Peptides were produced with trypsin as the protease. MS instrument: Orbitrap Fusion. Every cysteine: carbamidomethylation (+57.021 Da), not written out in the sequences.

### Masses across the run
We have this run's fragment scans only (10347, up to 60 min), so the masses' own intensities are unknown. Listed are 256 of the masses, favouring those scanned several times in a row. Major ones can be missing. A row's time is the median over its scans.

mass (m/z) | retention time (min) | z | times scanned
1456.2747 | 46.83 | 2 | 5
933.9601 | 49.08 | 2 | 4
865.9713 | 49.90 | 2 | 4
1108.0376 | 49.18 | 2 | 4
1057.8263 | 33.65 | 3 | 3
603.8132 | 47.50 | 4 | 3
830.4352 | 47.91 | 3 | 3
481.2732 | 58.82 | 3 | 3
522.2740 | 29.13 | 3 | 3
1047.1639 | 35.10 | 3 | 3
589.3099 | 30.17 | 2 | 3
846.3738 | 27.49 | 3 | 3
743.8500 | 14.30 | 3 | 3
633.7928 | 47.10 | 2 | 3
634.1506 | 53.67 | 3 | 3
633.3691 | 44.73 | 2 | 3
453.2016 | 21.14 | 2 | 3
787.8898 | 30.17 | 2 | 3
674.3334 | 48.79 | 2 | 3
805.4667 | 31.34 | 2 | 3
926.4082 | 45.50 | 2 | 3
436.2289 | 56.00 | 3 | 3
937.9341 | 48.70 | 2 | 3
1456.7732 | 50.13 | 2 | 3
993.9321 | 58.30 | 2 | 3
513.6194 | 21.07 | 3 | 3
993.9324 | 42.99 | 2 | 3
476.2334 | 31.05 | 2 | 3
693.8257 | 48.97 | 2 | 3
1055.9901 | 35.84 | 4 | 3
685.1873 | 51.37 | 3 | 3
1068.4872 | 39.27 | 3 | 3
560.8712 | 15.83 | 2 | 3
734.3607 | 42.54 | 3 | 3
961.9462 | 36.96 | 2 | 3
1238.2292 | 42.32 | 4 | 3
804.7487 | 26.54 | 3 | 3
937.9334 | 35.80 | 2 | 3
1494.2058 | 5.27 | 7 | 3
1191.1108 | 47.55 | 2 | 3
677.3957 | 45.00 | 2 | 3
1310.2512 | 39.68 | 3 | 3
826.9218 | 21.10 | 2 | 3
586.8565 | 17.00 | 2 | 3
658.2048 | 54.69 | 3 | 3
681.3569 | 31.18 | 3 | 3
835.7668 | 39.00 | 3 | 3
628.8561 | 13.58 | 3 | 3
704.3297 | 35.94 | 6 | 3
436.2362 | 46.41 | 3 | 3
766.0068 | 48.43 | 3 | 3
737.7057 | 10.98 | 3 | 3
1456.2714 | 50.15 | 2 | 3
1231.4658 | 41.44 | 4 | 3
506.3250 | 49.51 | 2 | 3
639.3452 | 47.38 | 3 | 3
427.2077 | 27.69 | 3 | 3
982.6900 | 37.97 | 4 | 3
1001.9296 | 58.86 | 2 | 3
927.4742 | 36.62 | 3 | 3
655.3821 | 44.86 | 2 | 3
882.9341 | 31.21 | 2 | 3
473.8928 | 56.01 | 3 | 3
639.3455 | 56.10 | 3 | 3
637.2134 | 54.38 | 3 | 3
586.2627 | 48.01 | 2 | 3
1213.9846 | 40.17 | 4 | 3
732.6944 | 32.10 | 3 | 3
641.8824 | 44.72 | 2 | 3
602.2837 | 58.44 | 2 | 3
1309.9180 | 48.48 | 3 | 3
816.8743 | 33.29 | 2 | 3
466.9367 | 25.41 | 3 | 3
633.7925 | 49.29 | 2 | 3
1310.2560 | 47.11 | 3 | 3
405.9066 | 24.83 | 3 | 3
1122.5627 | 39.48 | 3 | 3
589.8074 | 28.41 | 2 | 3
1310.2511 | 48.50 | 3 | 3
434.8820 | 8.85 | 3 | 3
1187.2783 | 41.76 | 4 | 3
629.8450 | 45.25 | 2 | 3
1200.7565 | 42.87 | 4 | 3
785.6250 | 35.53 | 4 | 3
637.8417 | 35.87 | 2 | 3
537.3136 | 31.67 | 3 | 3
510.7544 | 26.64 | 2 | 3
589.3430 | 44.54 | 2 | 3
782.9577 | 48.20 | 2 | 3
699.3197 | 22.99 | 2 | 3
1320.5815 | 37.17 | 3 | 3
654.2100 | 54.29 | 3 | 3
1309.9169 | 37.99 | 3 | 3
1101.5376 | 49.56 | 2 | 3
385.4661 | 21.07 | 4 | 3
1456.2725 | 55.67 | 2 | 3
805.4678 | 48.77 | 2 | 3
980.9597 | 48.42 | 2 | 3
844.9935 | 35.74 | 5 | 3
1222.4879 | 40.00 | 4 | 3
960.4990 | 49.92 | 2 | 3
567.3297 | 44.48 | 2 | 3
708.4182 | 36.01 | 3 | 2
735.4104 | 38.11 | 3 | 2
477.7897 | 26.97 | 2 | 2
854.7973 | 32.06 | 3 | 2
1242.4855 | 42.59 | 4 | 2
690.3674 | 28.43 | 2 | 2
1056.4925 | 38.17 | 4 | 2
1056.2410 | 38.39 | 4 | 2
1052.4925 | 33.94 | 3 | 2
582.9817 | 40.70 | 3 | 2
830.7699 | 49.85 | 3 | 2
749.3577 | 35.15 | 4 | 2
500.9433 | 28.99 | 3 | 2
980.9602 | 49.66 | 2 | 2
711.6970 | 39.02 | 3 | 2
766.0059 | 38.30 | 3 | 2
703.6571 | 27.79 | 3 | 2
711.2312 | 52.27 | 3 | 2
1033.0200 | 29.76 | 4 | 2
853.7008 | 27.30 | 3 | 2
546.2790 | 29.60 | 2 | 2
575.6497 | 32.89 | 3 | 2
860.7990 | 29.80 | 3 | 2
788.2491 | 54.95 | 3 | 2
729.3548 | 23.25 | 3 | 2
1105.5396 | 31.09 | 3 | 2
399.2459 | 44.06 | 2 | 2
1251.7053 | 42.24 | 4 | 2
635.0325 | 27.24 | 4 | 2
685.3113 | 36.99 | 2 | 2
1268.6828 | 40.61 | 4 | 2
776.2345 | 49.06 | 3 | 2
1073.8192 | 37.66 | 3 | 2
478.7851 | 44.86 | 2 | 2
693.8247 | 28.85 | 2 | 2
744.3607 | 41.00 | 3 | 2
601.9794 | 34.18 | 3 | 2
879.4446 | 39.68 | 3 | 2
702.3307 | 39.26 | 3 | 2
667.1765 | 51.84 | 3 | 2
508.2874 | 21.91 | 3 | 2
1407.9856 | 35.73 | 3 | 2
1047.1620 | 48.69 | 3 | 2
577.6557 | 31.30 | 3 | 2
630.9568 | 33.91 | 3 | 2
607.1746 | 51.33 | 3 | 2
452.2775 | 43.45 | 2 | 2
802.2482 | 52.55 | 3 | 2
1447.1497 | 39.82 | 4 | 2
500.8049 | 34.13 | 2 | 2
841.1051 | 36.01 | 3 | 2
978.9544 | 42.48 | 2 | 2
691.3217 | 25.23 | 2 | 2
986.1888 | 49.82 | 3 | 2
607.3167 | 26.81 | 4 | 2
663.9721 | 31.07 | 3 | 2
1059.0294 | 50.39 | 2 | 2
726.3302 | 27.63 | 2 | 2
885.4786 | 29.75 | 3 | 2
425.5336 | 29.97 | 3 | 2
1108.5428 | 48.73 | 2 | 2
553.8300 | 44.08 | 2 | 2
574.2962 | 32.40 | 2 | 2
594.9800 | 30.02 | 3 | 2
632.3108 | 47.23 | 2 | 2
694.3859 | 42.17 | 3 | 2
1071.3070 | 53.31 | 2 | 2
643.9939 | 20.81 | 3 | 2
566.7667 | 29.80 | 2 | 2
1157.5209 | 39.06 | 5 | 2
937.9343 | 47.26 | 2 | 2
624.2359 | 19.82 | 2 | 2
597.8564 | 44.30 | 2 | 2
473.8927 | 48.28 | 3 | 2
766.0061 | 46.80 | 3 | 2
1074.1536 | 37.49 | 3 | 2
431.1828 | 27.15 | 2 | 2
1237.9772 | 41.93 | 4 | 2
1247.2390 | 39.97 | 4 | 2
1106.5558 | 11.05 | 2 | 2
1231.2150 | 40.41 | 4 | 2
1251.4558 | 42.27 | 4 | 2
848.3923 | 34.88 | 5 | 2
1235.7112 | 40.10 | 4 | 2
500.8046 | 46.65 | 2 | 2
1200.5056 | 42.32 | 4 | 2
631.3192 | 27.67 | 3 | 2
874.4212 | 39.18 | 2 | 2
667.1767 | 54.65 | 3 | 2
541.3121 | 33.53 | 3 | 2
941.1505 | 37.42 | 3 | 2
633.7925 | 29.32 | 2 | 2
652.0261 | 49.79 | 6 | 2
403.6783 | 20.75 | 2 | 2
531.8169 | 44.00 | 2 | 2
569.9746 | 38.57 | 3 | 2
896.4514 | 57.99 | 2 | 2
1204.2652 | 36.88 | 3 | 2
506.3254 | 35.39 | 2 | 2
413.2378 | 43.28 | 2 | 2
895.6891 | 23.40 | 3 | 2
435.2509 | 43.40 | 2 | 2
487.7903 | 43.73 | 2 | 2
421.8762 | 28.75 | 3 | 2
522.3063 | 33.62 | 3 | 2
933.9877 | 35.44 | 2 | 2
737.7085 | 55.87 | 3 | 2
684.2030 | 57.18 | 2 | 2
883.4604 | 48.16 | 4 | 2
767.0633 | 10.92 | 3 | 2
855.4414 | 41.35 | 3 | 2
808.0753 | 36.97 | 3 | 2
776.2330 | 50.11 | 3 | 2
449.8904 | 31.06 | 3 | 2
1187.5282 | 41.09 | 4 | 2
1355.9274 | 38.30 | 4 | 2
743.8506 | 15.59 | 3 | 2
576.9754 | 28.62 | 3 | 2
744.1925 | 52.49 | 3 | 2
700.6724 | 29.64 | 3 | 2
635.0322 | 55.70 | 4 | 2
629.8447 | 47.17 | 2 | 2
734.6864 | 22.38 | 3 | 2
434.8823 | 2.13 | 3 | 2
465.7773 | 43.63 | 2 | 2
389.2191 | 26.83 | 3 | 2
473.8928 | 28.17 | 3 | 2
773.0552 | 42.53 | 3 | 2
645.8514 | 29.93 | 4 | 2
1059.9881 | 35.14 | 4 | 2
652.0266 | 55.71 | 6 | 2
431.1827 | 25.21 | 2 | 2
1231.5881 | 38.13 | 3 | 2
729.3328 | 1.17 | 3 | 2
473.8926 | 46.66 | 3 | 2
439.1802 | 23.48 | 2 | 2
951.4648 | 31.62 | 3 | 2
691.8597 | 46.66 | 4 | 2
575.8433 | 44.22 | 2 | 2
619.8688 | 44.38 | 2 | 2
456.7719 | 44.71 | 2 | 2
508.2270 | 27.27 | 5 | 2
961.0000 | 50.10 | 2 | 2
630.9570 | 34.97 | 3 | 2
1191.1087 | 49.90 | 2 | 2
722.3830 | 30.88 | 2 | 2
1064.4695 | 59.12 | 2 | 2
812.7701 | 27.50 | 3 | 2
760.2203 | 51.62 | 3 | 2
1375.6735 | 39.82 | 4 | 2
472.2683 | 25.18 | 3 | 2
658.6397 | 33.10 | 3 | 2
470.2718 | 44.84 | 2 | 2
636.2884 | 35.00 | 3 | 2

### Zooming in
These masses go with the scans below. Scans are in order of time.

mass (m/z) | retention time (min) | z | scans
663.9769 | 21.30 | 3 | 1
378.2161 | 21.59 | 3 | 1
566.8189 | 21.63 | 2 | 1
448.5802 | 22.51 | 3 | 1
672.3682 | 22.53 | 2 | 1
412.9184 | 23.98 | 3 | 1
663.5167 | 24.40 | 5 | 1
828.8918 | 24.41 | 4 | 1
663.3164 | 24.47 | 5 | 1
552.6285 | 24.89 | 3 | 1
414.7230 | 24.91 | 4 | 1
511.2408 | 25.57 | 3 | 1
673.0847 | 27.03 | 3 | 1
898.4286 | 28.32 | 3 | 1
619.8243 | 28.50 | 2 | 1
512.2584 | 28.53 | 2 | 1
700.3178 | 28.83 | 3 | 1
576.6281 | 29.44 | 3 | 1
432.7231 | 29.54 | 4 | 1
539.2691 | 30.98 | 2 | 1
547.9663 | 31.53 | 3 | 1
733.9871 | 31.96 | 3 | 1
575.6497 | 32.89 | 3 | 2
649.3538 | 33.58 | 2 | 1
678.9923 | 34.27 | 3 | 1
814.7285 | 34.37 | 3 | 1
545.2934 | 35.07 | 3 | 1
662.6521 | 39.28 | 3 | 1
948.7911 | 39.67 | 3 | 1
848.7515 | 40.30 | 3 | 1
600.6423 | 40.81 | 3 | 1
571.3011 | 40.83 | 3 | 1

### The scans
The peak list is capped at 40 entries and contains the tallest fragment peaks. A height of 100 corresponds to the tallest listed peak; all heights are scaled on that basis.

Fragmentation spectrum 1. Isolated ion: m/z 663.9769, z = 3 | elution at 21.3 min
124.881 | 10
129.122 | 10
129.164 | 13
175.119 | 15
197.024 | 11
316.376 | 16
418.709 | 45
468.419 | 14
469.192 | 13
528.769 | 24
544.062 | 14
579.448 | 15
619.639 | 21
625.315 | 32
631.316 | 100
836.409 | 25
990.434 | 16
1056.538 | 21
Fragment ions: no assignments
Peptide call: no reliable match

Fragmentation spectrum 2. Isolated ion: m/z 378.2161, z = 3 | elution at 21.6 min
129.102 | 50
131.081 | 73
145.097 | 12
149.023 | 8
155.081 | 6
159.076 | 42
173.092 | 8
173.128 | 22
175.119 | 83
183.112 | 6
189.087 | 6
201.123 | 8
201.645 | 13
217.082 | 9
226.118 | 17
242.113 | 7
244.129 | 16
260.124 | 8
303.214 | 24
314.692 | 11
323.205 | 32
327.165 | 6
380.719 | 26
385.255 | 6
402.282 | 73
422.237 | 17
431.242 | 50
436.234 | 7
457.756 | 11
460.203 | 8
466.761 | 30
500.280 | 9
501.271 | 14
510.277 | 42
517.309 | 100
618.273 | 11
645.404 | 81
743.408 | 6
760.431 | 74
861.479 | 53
Fragment ions: [(517.309, "y4"), (175.119, "y1"), (645.404, "y5"), (760.431, "y6"), (131.081, "int. SA-CO"), (402.282, "y3"), (861.479, "y7"), (431.242, "y7++"), (510.277, "y9++"), (159.076, "int. SA"), (323.205, "y5++"), (466.761, "y8++"), (380.719, "y6++"), (303.214, "y2"), (173.128, "a2"), (422.237, "y7-H2O++"), (244.129, "int. DK"), (501.271, "y9-H2O++"), (201.645, "y3++"), (145.097, "int. AT-CO"), (457.756, "y8-H2O++"), (314.692, "y5-NH3++"), (500.280, "y4-NH3"), (217.082, "int. TD"), (201.123, "b2"), (460.203, "int. TDKD"), (173.092, "int. AT"), (260.124, "int. SAT"), (242.113, "int. SAT-H2O"), (189.087, "int. TD-CO"), (743.408, "y6-NH3"), (385.255, "y3-NH3"), (183.112, "b2-H2O"), (155.081, "int. AT-H2O")]
Peptide call: ISATDKDVKR
Conf.: 99%

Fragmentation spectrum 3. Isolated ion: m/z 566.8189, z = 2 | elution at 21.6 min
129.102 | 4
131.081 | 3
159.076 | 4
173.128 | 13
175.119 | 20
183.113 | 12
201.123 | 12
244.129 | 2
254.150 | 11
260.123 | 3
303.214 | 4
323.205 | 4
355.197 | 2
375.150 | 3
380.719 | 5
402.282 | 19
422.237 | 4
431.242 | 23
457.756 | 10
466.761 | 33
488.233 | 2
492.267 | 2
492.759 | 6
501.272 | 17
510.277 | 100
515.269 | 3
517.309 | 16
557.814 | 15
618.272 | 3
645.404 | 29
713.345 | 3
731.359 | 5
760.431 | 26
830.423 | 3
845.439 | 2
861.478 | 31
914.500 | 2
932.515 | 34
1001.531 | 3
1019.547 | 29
Same neutral mass as scan 2, at another charge and at about the same time. Shared peaks include that scan's y5, y5++, y6, y6++, y7, y7++, y8++ and y9++.
Fragment ions: [(510.277, "y9++"), (932.515, "y8"), (466.761, "y8++"), (861.478, "y7"), (1019.547, "y9"), (645.404, "y5"), (760.431, "y6"), (431.242, "y7++"), (175.119, "y1"), (402.282, "y3"), (501.272, "y9-H2O++"), (517.309, "y4"), (557.814, "parent-H2O++"), (173.128, "a2"), (201.123, "b2"), (183.113, "b2-H2O"), (254.150, "b3-H2O"), (457.756, "y8-H2O++"), (380.719, "y6++"), (731.359, "b7"), (422.237, "y7-H2O++"), (323.205, "y5++"), (159.076, "int. SA"), (303.214, "y2"), (131.081, "int. SA-CO"), (375.150, "int. SATD"), (830.423, "b8"), (260.123, "int. SAT"), (1001.531, "y9-H2O"), (713.345, "b7-H2O"), (914.500, "y8-H2O"), (488.233, "b5"), (244.129, "int. DK"), (355.197, "b4-H2O")]
Peptide call: ISATDKDVKR
Conf.: 99%

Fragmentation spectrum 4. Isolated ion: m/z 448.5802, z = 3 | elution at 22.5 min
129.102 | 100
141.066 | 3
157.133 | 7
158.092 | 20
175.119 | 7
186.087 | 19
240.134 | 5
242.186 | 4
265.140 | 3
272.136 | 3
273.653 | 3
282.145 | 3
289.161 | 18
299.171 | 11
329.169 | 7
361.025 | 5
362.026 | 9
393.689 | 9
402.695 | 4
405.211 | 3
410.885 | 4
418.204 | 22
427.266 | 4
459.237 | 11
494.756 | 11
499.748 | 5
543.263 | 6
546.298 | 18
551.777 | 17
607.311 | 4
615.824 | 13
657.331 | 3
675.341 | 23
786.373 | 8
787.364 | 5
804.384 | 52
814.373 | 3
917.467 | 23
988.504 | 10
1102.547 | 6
Fragment ions: [(804.384, "y6"), (675.341, "y5"), (917.467, "y7"), (418.204, "y3"), (158.092, "y1-NH3"), (186.087, "int. NA"), (289.161, "y2"), (546.298, "y4"), (551.777, "y9++"), (615.824, "y10++"), (299.171, "int. NAI"), (459.237, "y7++"), (494.756, "y8++"), (988.504, "y8"), (393.689, "y6-H2O++"), (786.373, "y6-H2O"), (329.169, "y5-H2O++"), (175.119, "y1"), (1102.547, "y9"), (543.263, "y9-NH3++"), (787.364, "y6-NH3"), (242.186, "b2"), (607.311, "y10-NH3++"), (402.695, "y6++"), (427.266, "b4"), (410.885, "y10+++"), (657.331, "y5-H2O"), (272.136, "y2-NH3"), (273.653, "y4++"), (265.140, "y4-NH3++")]
Peptide call: LKNAIEEKENR
Conf.: 99%

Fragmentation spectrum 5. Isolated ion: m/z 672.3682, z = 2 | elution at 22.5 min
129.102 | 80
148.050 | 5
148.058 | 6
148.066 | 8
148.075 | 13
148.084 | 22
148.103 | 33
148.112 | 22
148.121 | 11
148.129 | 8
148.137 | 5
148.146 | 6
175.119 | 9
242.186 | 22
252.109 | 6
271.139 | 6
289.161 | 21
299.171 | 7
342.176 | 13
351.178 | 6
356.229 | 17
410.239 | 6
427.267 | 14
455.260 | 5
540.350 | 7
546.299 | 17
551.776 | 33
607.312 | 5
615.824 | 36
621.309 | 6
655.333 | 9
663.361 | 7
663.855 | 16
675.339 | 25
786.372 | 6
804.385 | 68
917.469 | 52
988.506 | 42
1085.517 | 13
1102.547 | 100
Same neutral mass as scan 4, at another charge and at about the same time. The peaks in common include scan 4's y4, y5, y6, y7, y8, y9, y9++ and y10++.
Fragment ions: [(1102.547, "y9"), (804.385, "y6"), (917.469, "y7"), (988.506, "y8"), (615.824, "y10++"), (551.776, "y9++"), (675.339, "y5"), (242.186, "b2"), (289.161, "y2"), (356.229, "b3"), (546.299, "y4"), (663.855, "parent-NH3++"), (427.267, "b4"), (1085.517, "y9-NH3"), (175.119, "y1"), (540.350, "b5"), (299.171, "int. NAI"), (663.361, "parent-H2O++"), (786.372, "y6-H2O"), (410.239, "b4-NH3"), (455.260, "b8-NH3++"), (607.312, "y10-NH3++")]
Peptide call: LKNAIEEKENR
Conf.: 99%

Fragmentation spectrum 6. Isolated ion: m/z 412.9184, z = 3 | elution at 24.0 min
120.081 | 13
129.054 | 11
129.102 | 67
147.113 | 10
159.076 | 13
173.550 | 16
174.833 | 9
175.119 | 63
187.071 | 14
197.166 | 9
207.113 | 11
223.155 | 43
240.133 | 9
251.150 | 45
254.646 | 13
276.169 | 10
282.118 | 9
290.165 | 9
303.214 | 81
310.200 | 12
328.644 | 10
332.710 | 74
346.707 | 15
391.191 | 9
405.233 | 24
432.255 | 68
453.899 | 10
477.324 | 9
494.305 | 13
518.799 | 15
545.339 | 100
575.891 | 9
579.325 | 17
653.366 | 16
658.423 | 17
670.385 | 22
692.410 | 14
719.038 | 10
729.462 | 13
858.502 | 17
Fragment ions: [(545.339, "y4"), (303.214, "y2"), (432.255, "y3"), (175.119, "y1"), (251.150, "b2"), (223.155, "a2"), (579.325, "b5"), (658.423, "y5"), (858.502, "y7"), (346.707, "b6++"), (692.410, "b6"), (729.462, "y6"), (254.646, "b4++"), (290.165, "b5++")]
Peptide call: HLKEALIEKR
Conf.: 99%

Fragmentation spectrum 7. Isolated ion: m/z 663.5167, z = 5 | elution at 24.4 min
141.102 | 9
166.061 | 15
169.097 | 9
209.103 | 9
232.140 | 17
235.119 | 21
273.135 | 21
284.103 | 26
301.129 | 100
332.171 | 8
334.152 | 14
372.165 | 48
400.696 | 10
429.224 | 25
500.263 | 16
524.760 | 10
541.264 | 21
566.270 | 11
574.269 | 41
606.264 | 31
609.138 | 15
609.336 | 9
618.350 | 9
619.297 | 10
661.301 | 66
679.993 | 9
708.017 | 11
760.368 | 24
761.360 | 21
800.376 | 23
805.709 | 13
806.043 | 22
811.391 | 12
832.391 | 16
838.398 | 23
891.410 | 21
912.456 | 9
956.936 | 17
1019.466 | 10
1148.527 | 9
Fragment ions: [(301.129, "b2"), (661.301, "y7"), (372.165, "b3"), (574.269, "y6"), (429.224, "int. PPPH"), (760.368, "y8"), (800.376, "b7"), (806.043, "y22+++ isotope"), (891.410, "y9"), (235.119, "int. PH"), (273.135, "a2"), (232.140, "y2"), (500.263, "int. PPPAH"), (805.709, "y22+++"), (566.270, "b5"), (400.696, "b7++"), (1019.466, "y10"), (141.102, "int. AP-CO"), (169.097, "int. AP"), (209.103, "int. HA"), (332.171, "int. PPH")]
Peptide call: YHAPPPHPPPAHTPHQHHQQQMVSGGNNGR at M+2
Conf.: 85%

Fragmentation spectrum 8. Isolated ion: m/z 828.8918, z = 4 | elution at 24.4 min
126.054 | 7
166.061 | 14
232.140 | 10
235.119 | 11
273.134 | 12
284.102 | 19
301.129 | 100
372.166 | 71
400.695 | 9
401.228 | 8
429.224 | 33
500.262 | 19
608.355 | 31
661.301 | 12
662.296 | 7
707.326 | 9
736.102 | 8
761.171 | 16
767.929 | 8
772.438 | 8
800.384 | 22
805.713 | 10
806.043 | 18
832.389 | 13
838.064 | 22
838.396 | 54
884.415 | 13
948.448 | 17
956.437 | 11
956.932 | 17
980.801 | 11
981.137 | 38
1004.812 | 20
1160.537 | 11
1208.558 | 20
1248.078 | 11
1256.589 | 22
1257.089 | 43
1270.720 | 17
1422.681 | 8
Fragment ions: [(301.129, "b2"), (372.166, "b3"), (838.396, "y23+++"), (1257.089, "y23++"), (981.137, "y27+++"), (429.224, "int. PPPH"), (800.384, "b7"), (1004.812, "y28+++"), (1208.558, "y22++"), (500.262, "int. PPPAH"), (806.043, "y22+++"), (956.932, "y17++"), (661.301, "y7"), (273.134, "a2"), (235.119, "int. PH"), (1248.078, "y23-H2O++"), (232.140, "y2"), (400.695, "b7++"), (707.326, "y13++"), (736.102, "y27++++"), (1422.681, "y26++")]
Peptide call: YHAPPPHPPPAHTPHQHHQQ(+0.98)QMVSGGNNGR
Conf.: 20%
Other possibilities: YHAPPPHPPPAHTPHQHHQ(+0.98)QQMVSGGNNGR (prob. 20%); YHAPPPHPPPAHTPHQHHQQQ(+0.98)MVSGGNNGR (prob. 15%); YHAPPPHPPPAHTPHQHHQQQMVSGGNN(+0.98)GR (prob. 15%)
The site of the modification is ambiguous.

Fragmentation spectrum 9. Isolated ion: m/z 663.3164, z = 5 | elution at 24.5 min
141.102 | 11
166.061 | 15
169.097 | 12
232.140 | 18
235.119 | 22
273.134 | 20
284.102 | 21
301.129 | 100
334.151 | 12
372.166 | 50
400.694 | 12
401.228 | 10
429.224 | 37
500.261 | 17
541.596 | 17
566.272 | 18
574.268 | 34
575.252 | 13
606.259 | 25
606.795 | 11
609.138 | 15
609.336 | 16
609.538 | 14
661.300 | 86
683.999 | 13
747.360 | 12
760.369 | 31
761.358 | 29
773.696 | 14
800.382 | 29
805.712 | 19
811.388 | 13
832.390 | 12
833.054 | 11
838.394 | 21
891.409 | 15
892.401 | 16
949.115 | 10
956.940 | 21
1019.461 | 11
Fragment ions: [(301.129, "b2"), (661.300, "y7"), (372.166, "b3"), (429.224, "int. PPPH"), (574.268, "y6"), (760.369, "y8"), (800.382, "b7"), (235.119, "int. PH"), (273.134, "a2"), (805.712, "y22+++"), (232.140, "y2"), (566.272, "b5"), (500.261, "int. PPPAH"), (891.409, "y9"), (169.097, "int. AP"), (400.694, "b7++"), (1019.461, "y10"), (141.102, "int. AP-CO")]
Peptide call: YHAPPPHPPPAHTPHQHHQQQMVSGGNNGR at M+1
Conf.: 90%

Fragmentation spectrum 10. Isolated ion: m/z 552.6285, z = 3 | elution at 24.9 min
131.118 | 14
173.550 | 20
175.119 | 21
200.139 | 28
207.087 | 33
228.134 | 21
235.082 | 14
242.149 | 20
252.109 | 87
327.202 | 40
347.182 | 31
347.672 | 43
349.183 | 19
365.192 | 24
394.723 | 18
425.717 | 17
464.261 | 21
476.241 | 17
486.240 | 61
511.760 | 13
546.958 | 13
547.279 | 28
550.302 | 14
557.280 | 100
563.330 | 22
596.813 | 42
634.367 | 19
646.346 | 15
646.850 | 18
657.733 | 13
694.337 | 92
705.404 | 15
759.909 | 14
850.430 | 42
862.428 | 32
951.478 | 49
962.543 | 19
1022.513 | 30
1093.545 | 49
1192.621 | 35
Fragment ions: [(557.280, "y5"), (694.337, "y6"), (252.109, "b2"), (486.240, "y4"), (951.478, "y9"), (1093.545, "y11"), (347.672, "y6++"), (850.430, "y8"), (596.813, "y12++"), (327.202, "int. NLV"), (1192.621, "y12"), (347.182, "b3-H2O"), (1022.513, "y10"), (547.279, "y11++"), (200.139, "int. NL-CO"), (365.192, "b3"), (563.330, "b5"), (175.119, "y1"), (228.134, "int. NL"), (464.261, "b4"), (242.149, "int. VAA"), (962.543, "b10"), (634.367, "b6"), (349.183, "y3"), (646.850, "y13++ isotope"), (394.723, "b8-H2O++"), (425.717, "y8++"), (476.241, "y9++"), (646.346, "y13++"), (705.404, "b7"), (235.082, "b2-NH3"), (759.909, "y15++"), (550.302, "b11++"), (511.760, "y10++"), (546.958, "parent-NH3+++")]
Peptide call: HNLVVAATGVHAHSSR
Conf.: 99%

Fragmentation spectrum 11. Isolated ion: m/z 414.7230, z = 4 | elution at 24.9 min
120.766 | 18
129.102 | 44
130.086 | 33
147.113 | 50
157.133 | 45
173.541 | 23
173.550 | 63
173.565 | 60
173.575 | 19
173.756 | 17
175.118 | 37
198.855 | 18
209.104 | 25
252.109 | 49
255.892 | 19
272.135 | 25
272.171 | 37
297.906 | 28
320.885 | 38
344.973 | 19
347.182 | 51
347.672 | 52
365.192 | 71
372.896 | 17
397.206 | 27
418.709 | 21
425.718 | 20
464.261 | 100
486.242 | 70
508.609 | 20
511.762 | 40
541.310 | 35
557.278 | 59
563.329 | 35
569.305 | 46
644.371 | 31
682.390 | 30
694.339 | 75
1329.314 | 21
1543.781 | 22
Same neutral mass as scan 10, at another charge and at about the same time. Recurring here: that scan's b5, y1, y4, y5, y6, y6++, y8++ and y10++.
Fragment ions: [(464.261, "b4"), (694.339, "y6"), (365.192, "b3"), (486.242, "y4"), (557.278, "y5"), (347.672, "y6++"), (347.182, "b3-H2O"), (252.109, "b2"), (511.762, "y10++"), (175.118, "y1"), (563.329, "b5"), (397.206, "y7++"), (209.104, "int. HA"), (425.718, "y8++")]
Peptide call: HNLVVAATGVHAHSSR
Conf.: 99%

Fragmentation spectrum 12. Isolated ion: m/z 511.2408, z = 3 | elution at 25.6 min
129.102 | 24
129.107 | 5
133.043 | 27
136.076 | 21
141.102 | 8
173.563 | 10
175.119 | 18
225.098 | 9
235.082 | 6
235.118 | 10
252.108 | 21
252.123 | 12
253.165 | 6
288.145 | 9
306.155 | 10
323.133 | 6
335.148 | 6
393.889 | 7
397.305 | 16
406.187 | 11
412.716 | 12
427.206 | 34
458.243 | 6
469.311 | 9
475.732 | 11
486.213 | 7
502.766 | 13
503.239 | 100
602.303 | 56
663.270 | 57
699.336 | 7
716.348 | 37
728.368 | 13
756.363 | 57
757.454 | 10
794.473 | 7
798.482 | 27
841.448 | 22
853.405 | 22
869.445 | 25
Fragment ions: [(503.239, "y4"), (663.270, "y5"), (756.363, "b7"), (133.043, "imm(C(cam))"), (869.445, "b8"), (841.448, "a8"), (175.119, "y1"), (728.368, "a7"), (252.123, "y4++"), (406.187, "y3"), (486.213, "y4-NH3"), (699.336, "b6"), (335.148, "y2"), (253.165, "b2-NH3")]
Peptide call: IREGENGLCPACR
Conf.: 99%

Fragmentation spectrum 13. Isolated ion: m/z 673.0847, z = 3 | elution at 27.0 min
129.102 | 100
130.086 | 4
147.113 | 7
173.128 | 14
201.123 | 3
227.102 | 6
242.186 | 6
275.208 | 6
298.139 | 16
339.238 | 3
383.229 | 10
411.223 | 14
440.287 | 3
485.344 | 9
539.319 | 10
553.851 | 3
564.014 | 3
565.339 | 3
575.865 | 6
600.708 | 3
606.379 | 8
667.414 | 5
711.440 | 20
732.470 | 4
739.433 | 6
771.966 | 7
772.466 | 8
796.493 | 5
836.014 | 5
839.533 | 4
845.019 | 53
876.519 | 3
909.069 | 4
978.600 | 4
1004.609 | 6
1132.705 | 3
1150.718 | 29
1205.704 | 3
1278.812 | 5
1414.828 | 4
Fragment ions: [(129.102, "y1-H2O"), (845.019, "y15++"), (1150.718, "y10"), (711.440, "y6"), (298.139, "int. PEA"), (173.128, "a2"), (411.223, "int. PEAI"), (539.319, "int. PEAIK"), (485.344, "y4"), (606.379, "y16+++"), (147.113, "y1"), (275.208, "y2"), (739.433, "b7"), (242.186, "int. LK"), (227.102, "int. PE"), (575.865, "y10++"), (667.414, "parent-NH3+++"), (836.014, "y15-H2O++"), (796.493, "y14++"), (1278.812, "y11"), (909.069, "y16++"), (130.086, "y1-NH3"), (839.533, "y7"), (201.123, "b2"), (440.287, "int. IKPT"), (339.238, "int. LKP"), (1132.705, "y10-H2O")]
Peptide call: SLKPEAIKPTLKPEPIKK
Conf.: 99%

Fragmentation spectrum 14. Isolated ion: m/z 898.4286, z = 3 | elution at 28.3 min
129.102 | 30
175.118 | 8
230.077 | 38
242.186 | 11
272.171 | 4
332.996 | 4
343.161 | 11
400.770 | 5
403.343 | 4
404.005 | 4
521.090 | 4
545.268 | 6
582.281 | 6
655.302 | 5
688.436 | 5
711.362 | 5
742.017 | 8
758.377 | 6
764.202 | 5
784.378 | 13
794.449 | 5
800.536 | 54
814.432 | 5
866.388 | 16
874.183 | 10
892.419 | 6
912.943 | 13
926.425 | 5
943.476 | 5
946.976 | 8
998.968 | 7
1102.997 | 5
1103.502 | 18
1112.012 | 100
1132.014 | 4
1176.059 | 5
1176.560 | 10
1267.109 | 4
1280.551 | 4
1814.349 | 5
Fragment ions: [(1112.012, "y18++"), (230.077, "b2"), (1103.502, "y18-NH3++"), (784.378, "y19+++"), (912.943, "y14++"), (343.161, "b3"), (242.186, "int. LK"), (1176.560, "y19++ isotope"), (175.118, "y1"), (998.968, "y16++"), (892.419, "parent-H2O+++"), (1102.997, "b18-NH3++"), (943.476, "y7"), (1176.059, "y19++"), (814.432, "y6")]
Peptide call: DNLKPEGDFEQPKHDEWRPAER
Conf.: 90%

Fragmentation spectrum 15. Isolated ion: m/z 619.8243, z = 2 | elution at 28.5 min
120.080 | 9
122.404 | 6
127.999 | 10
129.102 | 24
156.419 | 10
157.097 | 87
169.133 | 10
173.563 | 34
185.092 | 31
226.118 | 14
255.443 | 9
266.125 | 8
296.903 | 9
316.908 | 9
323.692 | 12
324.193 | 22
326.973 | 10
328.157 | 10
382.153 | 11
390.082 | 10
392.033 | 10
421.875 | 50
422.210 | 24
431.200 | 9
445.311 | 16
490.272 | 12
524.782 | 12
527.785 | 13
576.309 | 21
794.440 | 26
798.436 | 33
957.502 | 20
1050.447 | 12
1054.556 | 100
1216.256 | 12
Fragment ions: [(1054.556, "y9"), (157.097, "a2"), (185.092, "b2"), (794.440, "y7"), (129.102, "y1-H2O"), (576.309, "y10++"), (957.502, "y8"), (445.311, "y4"), (527.785, "y9++")]
Peptide call: SPPYYADLGKK
Conf.: 99%

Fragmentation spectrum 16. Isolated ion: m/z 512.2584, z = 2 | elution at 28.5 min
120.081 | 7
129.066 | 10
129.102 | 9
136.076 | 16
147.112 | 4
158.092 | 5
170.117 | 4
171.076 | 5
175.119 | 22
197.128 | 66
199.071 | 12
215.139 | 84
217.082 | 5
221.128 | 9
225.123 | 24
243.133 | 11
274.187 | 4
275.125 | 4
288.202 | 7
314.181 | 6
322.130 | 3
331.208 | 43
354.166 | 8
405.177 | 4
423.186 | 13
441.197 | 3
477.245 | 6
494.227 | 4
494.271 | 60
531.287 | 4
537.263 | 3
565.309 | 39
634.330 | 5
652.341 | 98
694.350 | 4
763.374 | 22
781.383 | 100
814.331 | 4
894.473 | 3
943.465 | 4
Fragment ions: [(781.383, "y7"), (652.341, "y6"), (215.139, "a2"), (494.271, "y4"), (331.208, "y3"), (565.309, "y5"), (225.123, "b2-H2O"), (763.374, "y7-H2O"), (175.119, "y1"), (136.076, "imm(Y)"), (199.071, "int. ES-H2O"), (243.133, "b2"), (354.166, "b3-H2O"), (477.245, "y4-NH3"), (314.181, "y3-NH3"), (158.092, "y1-NH3"), (634.330, "y6-H2O"), (217.082, "int. ES"), (274.187, "y2"), (894.473, "y8"), (441.197, "b4-H2O")]
Peptide call: EIESAYGVR
Conf.: 99%

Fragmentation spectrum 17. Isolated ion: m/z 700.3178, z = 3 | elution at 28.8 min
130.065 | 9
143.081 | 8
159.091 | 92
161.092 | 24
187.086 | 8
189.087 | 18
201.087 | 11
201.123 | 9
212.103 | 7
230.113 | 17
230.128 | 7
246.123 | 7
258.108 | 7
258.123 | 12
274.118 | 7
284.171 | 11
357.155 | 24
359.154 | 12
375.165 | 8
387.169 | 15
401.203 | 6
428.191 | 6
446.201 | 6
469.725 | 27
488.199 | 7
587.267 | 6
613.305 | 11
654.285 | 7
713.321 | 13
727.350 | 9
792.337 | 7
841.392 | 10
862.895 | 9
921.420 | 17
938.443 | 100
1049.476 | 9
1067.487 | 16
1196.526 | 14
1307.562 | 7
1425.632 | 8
Fragment ions: no assignments
Peptide call: no confident match

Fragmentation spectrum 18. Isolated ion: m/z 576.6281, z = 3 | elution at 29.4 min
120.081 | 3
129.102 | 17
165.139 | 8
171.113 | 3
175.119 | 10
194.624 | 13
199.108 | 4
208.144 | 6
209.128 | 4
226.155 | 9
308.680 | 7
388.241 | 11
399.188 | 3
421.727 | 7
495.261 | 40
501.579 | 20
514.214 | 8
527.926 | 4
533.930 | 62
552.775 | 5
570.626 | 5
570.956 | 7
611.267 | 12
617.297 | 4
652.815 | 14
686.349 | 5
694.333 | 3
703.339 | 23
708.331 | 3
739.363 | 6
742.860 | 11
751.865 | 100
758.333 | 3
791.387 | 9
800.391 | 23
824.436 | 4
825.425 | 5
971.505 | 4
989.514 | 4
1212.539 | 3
Fragment ions: [(751.865, "y13++"), (533.930, "y14+++"), (495.261, "y8++"), (800.391, "y14++"), (703.339, "y12++"), (501.579, "y13+++"), (652.815, "y11++"), (194.624, "y3++"), (611.267, "int. PPTAED"), (388.241, "y3"), (742.860, "y13-H2O++"), (175.119, "y1"), (226.155, "b2"), (791.387, "y14-H2O++"), (514.214, "int. PTAED"), (570.956, "parent-NH3+++"), (308.680, "y5++"), (421.727, "y7++"), (208.144, "b2-H2O"), (739.363, "b7"), (825.425, "y7-NH3"), (570.626, "parent-H2O+++"), (552.775, "y9++"), (209.128, "b2-NH3"), (617.297, "y10++"), (824.436, "y7-H2O"), (971.505, "y8-H2O"), (989.514, "y8"), (199.108, "int. PT"), (694.333, "y12-H2O++"), (120.081, "imm(F)"), (171.113, "int. PT-CO"), (399.188, "int. PTAE")]
Peptide call: KPPTAEDFPELDGRR
Conf.: 99%

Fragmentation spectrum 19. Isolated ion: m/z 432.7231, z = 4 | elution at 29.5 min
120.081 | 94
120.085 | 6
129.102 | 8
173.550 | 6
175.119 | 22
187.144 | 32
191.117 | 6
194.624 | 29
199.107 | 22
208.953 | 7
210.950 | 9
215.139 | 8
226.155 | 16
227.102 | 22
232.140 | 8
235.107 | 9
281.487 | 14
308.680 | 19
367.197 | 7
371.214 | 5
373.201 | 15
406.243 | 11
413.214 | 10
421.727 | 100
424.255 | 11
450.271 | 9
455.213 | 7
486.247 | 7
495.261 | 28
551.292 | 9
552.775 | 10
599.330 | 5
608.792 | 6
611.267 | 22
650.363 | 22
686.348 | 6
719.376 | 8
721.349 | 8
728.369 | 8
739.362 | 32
The same neutral mass as scan 18, in a different charge state and at about the same time. Shared peaks include that scan's b2, b7, y1, y3++, y5++, y7++, y8++ and y9++.
Fragment ions: [(421.727, "y7++"), (120.081, "imm(F)"), (739.362, "b7"), (194.624, "y3++"), (495.261, "y8++"), (199.107, "int. PT"), (227.102, "int. PE"), (611.267, "int. PPTAED"), (175.119, "y1"), (308.680, "y5++"), (226.155, "b2"), (373.201, "y6++"), (281.487, "y7+++"), (406.243, "b4-H2O"), (424.255, "b4"), (413.214, "y7-NH3++"), (552.775, "y9++"), (721.349, "b7-H2O"), (728.369, "y6-NH3"), (455.213, "int. PELD"), (367.197, "int. PPTA"), (371.214, "y3-NH3"), (599.330, "y5-NH3")]
Peptide call: KPPTAEDFPELDGRR
Conf.: 99%

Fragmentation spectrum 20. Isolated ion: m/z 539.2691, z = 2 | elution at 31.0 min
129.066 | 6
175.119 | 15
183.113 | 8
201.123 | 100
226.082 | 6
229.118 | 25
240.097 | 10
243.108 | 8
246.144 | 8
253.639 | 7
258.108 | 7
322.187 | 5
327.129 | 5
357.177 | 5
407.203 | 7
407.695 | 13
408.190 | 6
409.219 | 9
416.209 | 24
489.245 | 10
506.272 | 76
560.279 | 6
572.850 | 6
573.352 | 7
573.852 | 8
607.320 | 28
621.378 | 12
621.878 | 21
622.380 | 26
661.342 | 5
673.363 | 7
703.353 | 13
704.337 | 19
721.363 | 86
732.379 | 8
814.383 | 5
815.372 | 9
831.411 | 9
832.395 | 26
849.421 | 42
Fragment ions: [(201.123, "a2"), (721.363, "y6"), (506.272, "y4"), (849.421, "y7"), (607.320, "y5"), (832.395, "y7-NH3"), (229.118, "b2"), (416.209, "y7-H2O++"), (704.337, "y6-NH3"), (175.119, "y1"), (703.353, "y6-H2O"), (489.245, "y4-NH3"), (409.219, "y3"), (831.411, "y7-H2O"), (243.108, "int. QN"), (253.639, "y4++"), (322.187, "y2"), (357.177, "b3")]
Peptide call: DLQNTPSFR
Conf.: 99%

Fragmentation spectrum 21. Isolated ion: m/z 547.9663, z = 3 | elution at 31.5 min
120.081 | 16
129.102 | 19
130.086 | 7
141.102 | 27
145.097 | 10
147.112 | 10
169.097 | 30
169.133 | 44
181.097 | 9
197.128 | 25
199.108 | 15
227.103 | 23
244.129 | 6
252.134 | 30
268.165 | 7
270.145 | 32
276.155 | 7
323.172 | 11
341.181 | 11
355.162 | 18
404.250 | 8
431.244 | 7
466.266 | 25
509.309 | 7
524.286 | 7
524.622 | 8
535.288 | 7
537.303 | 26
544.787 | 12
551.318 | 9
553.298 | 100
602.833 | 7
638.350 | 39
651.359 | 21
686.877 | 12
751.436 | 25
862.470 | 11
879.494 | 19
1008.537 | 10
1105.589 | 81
Fragment ions: [(553.298, "y9++"), (1105.589, "y9"), (169.133, "int. PV-CO"), (638.350, "y5"), (270.145, "b3"), (252.134, "b3-H2O"), (169.097, "b2"), (141.102, "a2"), (537.303, "b6"), (466.266, "int. PTAPV"), (197.128, "int. PV"), (751.436, "y6"), (227.103, "int. PE"), (651.359, "y11++"), (879.494, "y7"), (129.102, "y1-H2O"), (355.162, "int. PEQ"), (120.081, "imm(F)"), (199.108, "int. PT"), (544.787, "y9-NH3++"), (686.877, "y12++"), (323.172, "b4-H2O"), (341.181, "b4"), (862.470, "y7-NH3"), (1008.537, "y8"), (147.112, "y1"), (181.097, "int. PT-H2O"), (551.318, "y4"), (524.622, "y14+++ isotope"), (404.250, "y3"), (524.286, "y14+++"), (509.309, "a6"), (276.155, "y2"), (268.165, "int. APV"), (130.086, "y1-NH3"), (602.833, "y10++"), (431.244, "y7-H2O++")]
Peptide call: APTAPVPEQLSFKEK
Conf.: 99%

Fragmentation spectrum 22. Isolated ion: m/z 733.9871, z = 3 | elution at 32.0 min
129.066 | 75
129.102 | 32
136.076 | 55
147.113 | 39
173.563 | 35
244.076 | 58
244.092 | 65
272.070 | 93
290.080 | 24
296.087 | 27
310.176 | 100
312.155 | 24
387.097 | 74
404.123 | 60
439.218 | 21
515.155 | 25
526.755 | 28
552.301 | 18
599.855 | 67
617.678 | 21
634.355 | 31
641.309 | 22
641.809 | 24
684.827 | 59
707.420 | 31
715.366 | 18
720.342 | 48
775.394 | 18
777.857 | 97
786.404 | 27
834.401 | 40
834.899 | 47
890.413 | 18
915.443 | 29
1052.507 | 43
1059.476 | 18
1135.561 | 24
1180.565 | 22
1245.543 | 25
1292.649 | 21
Fragment ions: [(310.176, "y2"), (777.857, "y14++"), (272.070, "b2-H2O"), (129.066, "int. GA"), (387.097, "b3-H2O"), (244.092, "int. DQ"), (404.123, "int. CDQ"), (684.827, "y12++"), (136.076, "imm(Y)"), (720.342, "y13++"), (834.899, "y15++ isotope"), (1052.507, "y8"), (834.401, "y15++"), (147.113, "y1"), (129.102, "y1-H2O"), (915.443, "y7"), (526.755, "y8++"), (786.404, "y6"), (515.155, "b4-H2O"), (641.809, "y11++ isotope"), (290.080, "b2"), (641.309, "y11++"), (1180.565, "y10"), (439.218, "y3"), (715.366, "y5"), (552.301, "y4")]
Peptide call: ECDQIDASTGAHEAYLEYK
Conf.: 99%

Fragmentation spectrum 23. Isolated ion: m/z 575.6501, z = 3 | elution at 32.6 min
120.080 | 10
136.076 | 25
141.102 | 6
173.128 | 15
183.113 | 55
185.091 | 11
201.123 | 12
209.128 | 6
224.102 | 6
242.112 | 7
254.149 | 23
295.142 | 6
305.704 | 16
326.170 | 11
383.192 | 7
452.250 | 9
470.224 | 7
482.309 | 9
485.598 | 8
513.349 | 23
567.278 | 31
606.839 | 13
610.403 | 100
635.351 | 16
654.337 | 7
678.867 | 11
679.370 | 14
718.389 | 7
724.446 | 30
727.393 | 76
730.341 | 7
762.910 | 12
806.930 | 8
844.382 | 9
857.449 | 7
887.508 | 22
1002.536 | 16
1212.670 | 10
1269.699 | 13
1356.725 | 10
Fragment ions: no assignments
Peptide call: not identified

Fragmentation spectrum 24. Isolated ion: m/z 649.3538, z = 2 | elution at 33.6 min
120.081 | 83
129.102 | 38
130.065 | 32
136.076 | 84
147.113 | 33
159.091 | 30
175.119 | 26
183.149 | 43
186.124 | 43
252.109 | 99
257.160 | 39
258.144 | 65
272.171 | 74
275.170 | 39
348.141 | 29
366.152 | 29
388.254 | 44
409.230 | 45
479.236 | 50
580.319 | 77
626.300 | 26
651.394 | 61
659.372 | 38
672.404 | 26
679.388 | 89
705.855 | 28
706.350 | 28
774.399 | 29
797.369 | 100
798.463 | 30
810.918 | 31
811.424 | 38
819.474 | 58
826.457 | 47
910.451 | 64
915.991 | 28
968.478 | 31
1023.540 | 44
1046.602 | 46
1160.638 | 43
Fragment ions: [(797.369, "b7"), (252.109, "b2"), (120.081, "imm(F)"), (258.144, "y2-NH3"), (910.451, "b8"), (819.474, "y7"), (479.236, "b4"), (1046.602, "y9"), (388.254, "y3"), (1023.540, "b9"), (1160.638, "y10"), (275.170, "y2"), (257.160, "y2-H2O"), (129.102, "y1-H2O"), (147.113, "y1"), (366.152, "b3"), (348.141, "b3-H2O"), (626.300, "b5"), (672.404, "y6")]
Peptide call: HNNIFGNILQK
Conf.: 99%

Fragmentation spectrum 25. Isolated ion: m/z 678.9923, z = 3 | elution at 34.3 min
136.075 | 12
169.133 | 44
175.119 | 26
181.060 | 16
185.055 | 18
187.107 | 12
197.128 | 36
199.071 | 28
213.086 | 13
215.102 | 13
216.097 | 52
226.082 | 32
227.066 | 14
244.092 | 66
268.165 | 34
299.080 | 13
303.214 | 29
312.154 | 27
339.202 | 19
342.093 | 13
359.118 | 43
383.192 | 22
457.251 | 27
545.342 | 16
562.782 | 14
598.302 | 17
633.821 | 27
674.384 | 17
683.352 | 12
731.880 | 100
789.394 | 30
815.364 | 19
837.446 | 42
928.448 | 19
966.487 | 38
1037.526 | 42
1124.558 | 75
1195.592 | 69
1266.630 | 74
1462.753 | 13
Fragment ions: [(731.880, "y13++"), (1124.558, "y9"), (1266.630, "y11"), (1195.592, "y10"), (244.092, "b2"), (216.097, "a2"), (169.133, "int. PV-CO"), (359.118, "b3"), (837.446, "y6"), (1037.526, "y8"), (966.487, "y7"), (197.128, "int. PV"), (268.165, "int. PVA"), (226.082, "b2-H2O"), (789.394, "y14++"), (303.214, "y2"), (312.154, "int. VDP"), (633.821, "y11++"), (175.119, "y1"), (383.192, "int. DPVA"), (339.202, "int. PVAA"), (674.384, "y5"), (598.302, "y10++"), (545.342, "y4"), (562.782, "y9++"), (227.066, "b2-NH3"), (342.093, "b3-NH3"), (213.086, "int. DP"), (215.102, "int. DV"), (1462.753, "y13"), (187.107, "int. DV-CO"), (136.075, "imm(Y)"), (683.352, "y12++")]
Peptide call: NEDVDPVAASAEYELEKR
Conf.: 99%

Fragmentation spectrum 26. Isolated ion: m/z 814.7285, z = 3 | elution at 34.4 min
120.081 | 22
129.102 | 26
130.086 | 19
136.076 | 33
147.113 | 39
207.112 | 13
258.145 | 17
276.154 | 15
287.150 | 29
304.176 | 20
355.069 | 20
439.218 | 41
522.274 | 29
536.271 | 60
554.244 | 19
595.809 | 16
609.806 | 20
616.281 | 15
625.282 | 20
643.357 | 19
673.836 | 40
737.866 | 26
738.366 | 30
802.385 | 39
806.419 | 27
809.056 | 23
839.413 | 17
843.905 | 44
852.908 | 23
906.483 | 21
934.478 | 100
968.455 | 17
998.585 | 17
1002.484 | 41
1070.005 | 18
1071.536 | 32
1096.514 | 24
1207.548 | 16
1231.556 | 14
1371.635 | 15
Fragment ions: [(934.478, "b7"), (536.271, "b8++"), (843.905, "b13-H2O++"), (439.218, "y3"), (1002.484, "b16++"), (673.836, "b10++"), (147.113, "y1"), (802.385, "b12++"), (136.076, "imm(Y)"), (1071.536, "b8"), (738.366, "y6"), (287.150, "b2-NH3"), (806.419, "b6"), (129.102, "y1-H2O"), (737.866, "b11++"), (1096.514, "y9"), (852.908, "b13++"), (809.056, "parent-NH3+++"), (120.081, "imm(F)"), (906.483, "a7"), (625.282, "y5"), (609.806, "b9++"), (304.176, "b2"), (554.244, "y4"), (643.357, "b5"), (130.086, "y1-NH3"), (1070.005, "y17++"), (968.455, "y8"), (258.145, "y2-H2O"), (839.413, "y7"), (1207.548, "y10-NH3"), (1371.635, "y11"), (276.154, "y2")]
Peptide call: FRPELYQHFQQETIADYEK
Conf.: 99%

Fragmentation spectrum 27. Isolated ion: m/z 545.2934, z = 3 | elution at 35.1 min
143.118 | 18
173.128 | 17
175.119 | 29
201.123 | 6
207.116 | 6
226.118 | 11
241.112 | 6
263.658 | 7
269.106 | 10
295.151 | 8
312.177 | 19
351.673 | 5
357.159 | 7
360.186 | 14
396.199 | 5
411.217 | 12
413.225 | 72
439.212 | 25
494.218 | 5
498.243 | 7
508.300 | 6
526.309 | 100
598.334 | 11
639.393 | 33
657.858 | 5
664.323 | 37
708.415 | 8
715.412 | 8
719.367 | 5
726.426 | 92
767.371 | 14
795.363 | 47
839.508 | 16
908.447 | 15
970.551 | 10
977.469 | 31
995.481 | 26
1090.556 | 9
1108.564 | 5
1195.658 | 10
Fragment ions: [(526.309, "y4"), (726.426, "y6"), (413.225, "y3"), (795.363, "b7"), (664.323, "b6"), (639.393, "y5"), (977.469, "b9-H2O"), (175.119, "y1"), (995.481, "b9"), (439.212, "b4"), (312.177, "y2"), (143.118, "a2"), (173.128, "int. LS-CO"), (839.508, "y7"), (908.447, "b8"), (767.371, "a7"), (411.217, "a4"), (598.334, "y10++"), (226.118, "int. PQ"), (1195.658, "y10"), (269.106, "int. MH"), (970.551, "y8"), (1090.556, "b10-H2O"), (708.415, "y6-H2O"), (295.151, "y2-NH3"), (263.658, "y4++"), (357.159, "int. PQM"), (498.243, "b9++"), (207.116, "y3++"), (201.123, "int. LS"), (508.300, "y4-H2O"), (241.112, "int. MH-CO"), (657.858, "y11-H2O++"), (1108.564, "b10"), (396.199, "y3-NH3"), (494.218, "int. MHPQ")]
Peptide call: GLMHPQMLSILTHR
Conf.: 99%

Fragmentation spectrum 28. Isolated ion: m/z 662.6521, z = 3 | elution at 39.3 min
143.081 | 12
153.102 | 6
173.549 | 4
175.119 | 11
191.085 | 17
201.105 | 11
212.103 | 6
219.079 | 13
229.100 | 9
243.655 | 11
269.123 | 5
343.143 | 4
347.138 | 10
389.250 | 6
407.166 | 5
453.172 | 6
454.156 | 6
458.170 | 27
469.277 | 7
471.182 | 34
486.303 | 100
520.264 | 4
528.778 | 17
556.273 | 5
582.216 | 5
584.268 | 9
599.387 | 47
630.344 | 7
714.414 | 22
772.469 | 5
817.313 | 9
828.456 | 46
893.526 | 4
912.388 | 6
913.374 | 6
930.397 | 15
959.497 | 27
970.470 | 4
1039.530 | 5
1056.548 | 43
Fragment ions: [(486.303, "y4"), (599.387, "y5"), (828.456, "y7"), (1056.548, "y9"), (471.182, "int. PNGSD"), (959.497, "y8"), (458.170, "int. PMND"), (714.414, "y6"), (191.085, "a2"), (528.778, "y9++"), (930.397, "b9"), (219.079, "b2"), (201.105, "int. PM-CO"), (175.119, "y1"), (243.655, "y4++"), (347.138, "b3"), (584.268, "int. PNGSDL"), (817.313, "b8"), (229.100, "int. PM"), (469.277, "y4-NH3"), (912.388, "b9-H2O"), (212.103, "int. PN"), (913.374, "b9-NH3"), (389.250, "y3"), (1039.530, "y9-NH3"), (269.123, "int. PNG"), (343.143, "int. PMN"), (520.264, "y9-NH3++")]
Peptide call: SMQPNGSDLPMNDIPTLR
Conf.: 99%

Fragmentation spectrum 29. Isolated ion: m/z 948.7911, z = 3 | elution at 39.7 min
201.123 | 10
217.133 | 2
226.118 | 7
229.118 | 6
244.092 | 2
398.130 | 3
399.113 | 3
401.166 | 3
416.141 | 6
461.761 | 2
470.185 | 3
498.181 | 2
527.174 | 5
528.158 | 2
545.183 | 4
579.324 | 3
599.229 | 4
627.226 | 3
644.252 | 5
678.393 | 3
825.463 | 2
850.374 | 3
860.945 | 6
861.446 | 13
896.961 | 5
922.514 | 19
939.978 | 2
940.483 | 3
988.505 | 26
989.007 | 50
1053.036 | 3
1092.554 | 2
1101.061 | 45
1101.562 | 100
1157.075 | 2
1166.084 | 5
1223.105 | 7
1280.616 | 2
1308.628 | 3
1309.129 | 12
Fragment ions: [(1101.562, "y20++ isotope"), (989.007, "y18++ isotope"), (1101.061, "y20++"), (988.505, "y18++"), (922.514, "y8"), (201.123, "a2"), (229.118, "b2"), (416.141, "int. EGDN"), (860.945, "y15++"), (644.252, "b6"), (1308.628, "y24++"), (627.226, "b6-NH3"), (940.483, "y17++ isotope"), (579.324, "y5"), (678.393, "y6"), (401.166, "b4"), (1092.554, "y20-NH3++"), (939.978, "y17++"), (1157.075, "y21-NH3++"), (825.463, "y7"), (498.181, "b5-NH3"), (461.761, "y8++")]
Peptide call: VEGDNEPQPSAPREEGMVPFVFVGTR
Conf.: 90%

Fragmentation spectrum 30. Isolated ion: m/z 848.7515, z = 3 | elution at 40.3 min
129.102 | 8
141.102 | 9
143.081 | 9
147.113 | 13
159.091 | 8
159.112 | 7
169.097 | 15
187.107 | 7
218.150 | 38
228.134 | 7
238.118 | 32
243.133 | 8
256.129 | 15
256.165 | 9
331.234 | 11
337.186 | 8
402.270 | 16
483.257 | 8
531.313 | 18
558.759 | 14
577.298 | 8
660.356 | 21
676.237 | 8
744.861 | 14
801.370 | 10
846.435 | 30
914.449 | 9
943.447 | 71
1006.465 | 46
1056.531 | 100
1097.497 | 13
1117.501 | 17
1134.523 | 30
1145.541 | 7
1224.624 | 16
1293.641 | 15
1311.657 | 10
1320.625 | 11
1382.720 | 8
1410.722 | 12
Fragment ions: [(1056.531, "b10"), (943.447, "b9"), (1006.465, "y8"), (218.150, "y2"), (238.118, "int. PAS-H2O"), (1134.523, "y9"), (846.435, "y7"), (660.356, "y6"), (531.313, "y5"), (1117.501, "y9-NH3"), (402.270, "y4"), (1224.624, "b12"), (256.129, "int. PAS"), (1293.641, "b13-H2O"), (169.097, "int. PA"), (558.759, "y9-H2O++"), (744.861, "y13++"), (147.113, "y1"), (1410.722, "b14"), (331.234, "y3"), (1320.625, "y11"), (1311.657, "b13"), (256.165, "b3"), (143.081, "b2"), (141.102, "int. PA-CO"), (1382.720, "a14"), (243.133, "int. LE"), (159.091, "imm(W)"), (577.298, "b11++"), (129.102, "y1-H2O"), (483.257, "int. PASVQ"), (159.112, "int. SV-CO"), (228.134, "int. VQ"), (187.107, "int. SV")]
Peptide call: AALEETRGDLPASVQCWEEAIAK
Conf.: 99%

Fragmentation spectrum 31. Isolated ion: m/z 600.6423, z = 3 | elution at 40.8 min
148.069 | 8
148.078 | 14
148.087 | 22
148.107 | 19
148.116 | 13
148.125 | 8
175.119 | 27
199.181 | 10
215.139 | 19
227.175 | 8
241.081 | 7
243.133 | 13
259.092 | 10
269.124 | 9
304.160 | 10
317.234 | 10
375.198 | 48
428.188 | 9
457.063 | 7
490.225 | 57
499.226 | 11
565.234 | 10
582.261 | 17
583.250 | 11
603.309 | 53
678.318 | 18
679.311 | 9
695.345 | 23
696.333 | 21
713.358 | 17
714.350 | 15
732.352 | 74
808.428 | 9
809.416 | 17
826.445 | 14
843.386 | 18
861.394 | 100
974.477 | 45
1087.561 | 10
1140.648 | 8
Fragment ions: [(861.394, "y7"), (732.352, "y6"), (490.225, "y4"), (603.309, "y5"), (375.198, "y3"), (974.477, "y8"), (175.119, "y1"), (695.345, "b7-H2O"), (696.333, "b7-NH3"), (215.139, "int. TI"), (843.386, "y7-H2O"), (809.416, "b8-NH3"), (582.261, "b6-H2O"), (713.358, "b7"), (826.445, "b8"), (243.133, "int. LE"), (499.226, "b5"), (583.250, "b6-NH3"), (1087.561, "y9"), (199.181, "int. IL-CO"), (259.092, "int. EE"), (304.160, "y2"), (428.188, "b4"), (808.428, "b8-H2O"), (227.175, "int. IL"), (241.081, "int. EE-H2O")]
Peptide call: ANQNATILLEELDAER
Conf.: 99%

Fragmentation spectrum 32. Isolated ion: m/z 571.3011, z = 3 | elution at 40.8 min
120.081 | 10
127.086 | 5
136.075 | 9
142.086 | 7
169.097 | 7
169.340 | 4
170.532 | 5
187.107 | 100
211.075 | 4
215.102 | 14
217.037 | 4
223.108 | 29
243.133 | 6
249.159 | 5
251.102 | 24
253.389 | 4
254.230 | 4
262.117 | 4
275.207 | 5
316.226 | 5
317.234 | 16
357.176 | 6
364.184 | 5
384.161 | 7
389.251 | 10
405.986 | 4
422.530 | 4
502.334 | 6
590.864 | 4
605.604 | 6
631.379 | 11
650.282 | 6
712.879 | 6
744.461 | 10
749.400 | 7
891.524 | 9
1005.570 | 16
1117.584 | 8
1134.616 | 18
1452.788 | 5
Fragment ions: [(187.107, "a2"), (223.108, "int. SY-CO"), (251.102, "int. SY"), (1134.616, "y9"), (1005.570, "y8"), (215.102, "b2"), (631.379, "y5"), (389.251, "y3"), (120.081, "imm(F)"), (744.461, "y6"), (891.524, "y7"), (136.075, "imm(Y)"), (1117.584, "y9-NH3"), (749.400, "y12++"), (502.334, "y4"), (357.176, "int. IEN"), (243.133, "int. IE"), (364.184, "int. SYI"), (275.207, "y2"), (262.117, "int. NF")]
Peptide call: DVSYIENFIEINKK
Conf.: 99%

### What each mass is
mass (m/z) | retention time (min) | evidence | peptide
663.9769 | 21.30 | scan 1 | unlabelled
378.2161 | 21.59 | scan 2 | ISATDKDVKR
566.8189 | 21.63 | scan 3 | ISATDKDVKR
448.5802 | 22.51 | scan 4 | LKNAIEEKENR
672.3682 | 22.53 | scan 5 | LKNAIEEKENR
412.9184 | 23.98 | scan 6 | HLKEALIEKR
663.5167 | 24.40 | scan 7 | YHAPPPHPPPAHTPHQHHQQQMVSGGNNGR at M+2
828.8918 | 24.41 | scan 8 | YHAPPPHPPPAHTPHQHHQQ(+0.98)QMVSGGNNGR (only a guess)
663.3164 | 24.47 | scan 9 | YHAPPPHPPPAHTPHQHHQQQMVSGGNNGR at M+1
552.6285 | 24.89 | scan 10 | HNLVVAATGVHAHSSR
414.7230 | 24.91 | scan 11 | HNLVVAATGVHAHSSR
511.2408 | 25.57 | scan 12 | IREGENGLCPACR
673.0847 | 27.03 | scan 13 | SLKPEAIKPTLKPEPIKK
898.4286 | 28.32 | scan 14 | DNLKPEGDFEQPKHDEWRPAER
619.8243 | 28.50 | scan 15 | SPPYYADLGKK
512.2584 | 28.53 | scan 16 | EIESAYGVR
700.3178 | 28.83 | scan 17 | unlabelled
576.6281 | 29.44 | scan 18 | KPPTAEDFPELDGRR
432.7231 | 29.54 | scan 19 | KPPTAEDFPELDGRR
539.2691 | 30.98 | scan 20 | DLQNTPSFR
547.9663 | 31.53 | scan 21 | APTAPVPEQLSFKEK
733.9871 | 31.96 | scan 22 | ECDQIDASTGAHEAYLEYK
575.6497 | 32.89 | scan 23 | unlabelled
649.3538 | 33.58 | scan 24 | HNNIFGNILQK
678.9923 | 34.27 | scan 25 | NEDVDPVAASAEYELEKR
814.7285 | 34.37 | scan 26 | FRPELYQHFQQETIADYEK
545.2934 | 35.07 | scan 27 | GLMHPQMLSILTHR
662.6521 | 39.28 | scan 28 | SMQPNGSDLPMNDIPTLR
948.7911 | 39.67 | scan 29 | VEGDNEPQPSAPREEGMVPFVFVGTR
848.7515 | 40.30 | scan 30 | AALEETRGDLPASVQCWEEAIAK
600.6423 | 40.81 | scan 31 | ANQNATILLEELDAER
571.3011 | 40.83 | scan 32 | DVSYIENFIEINKK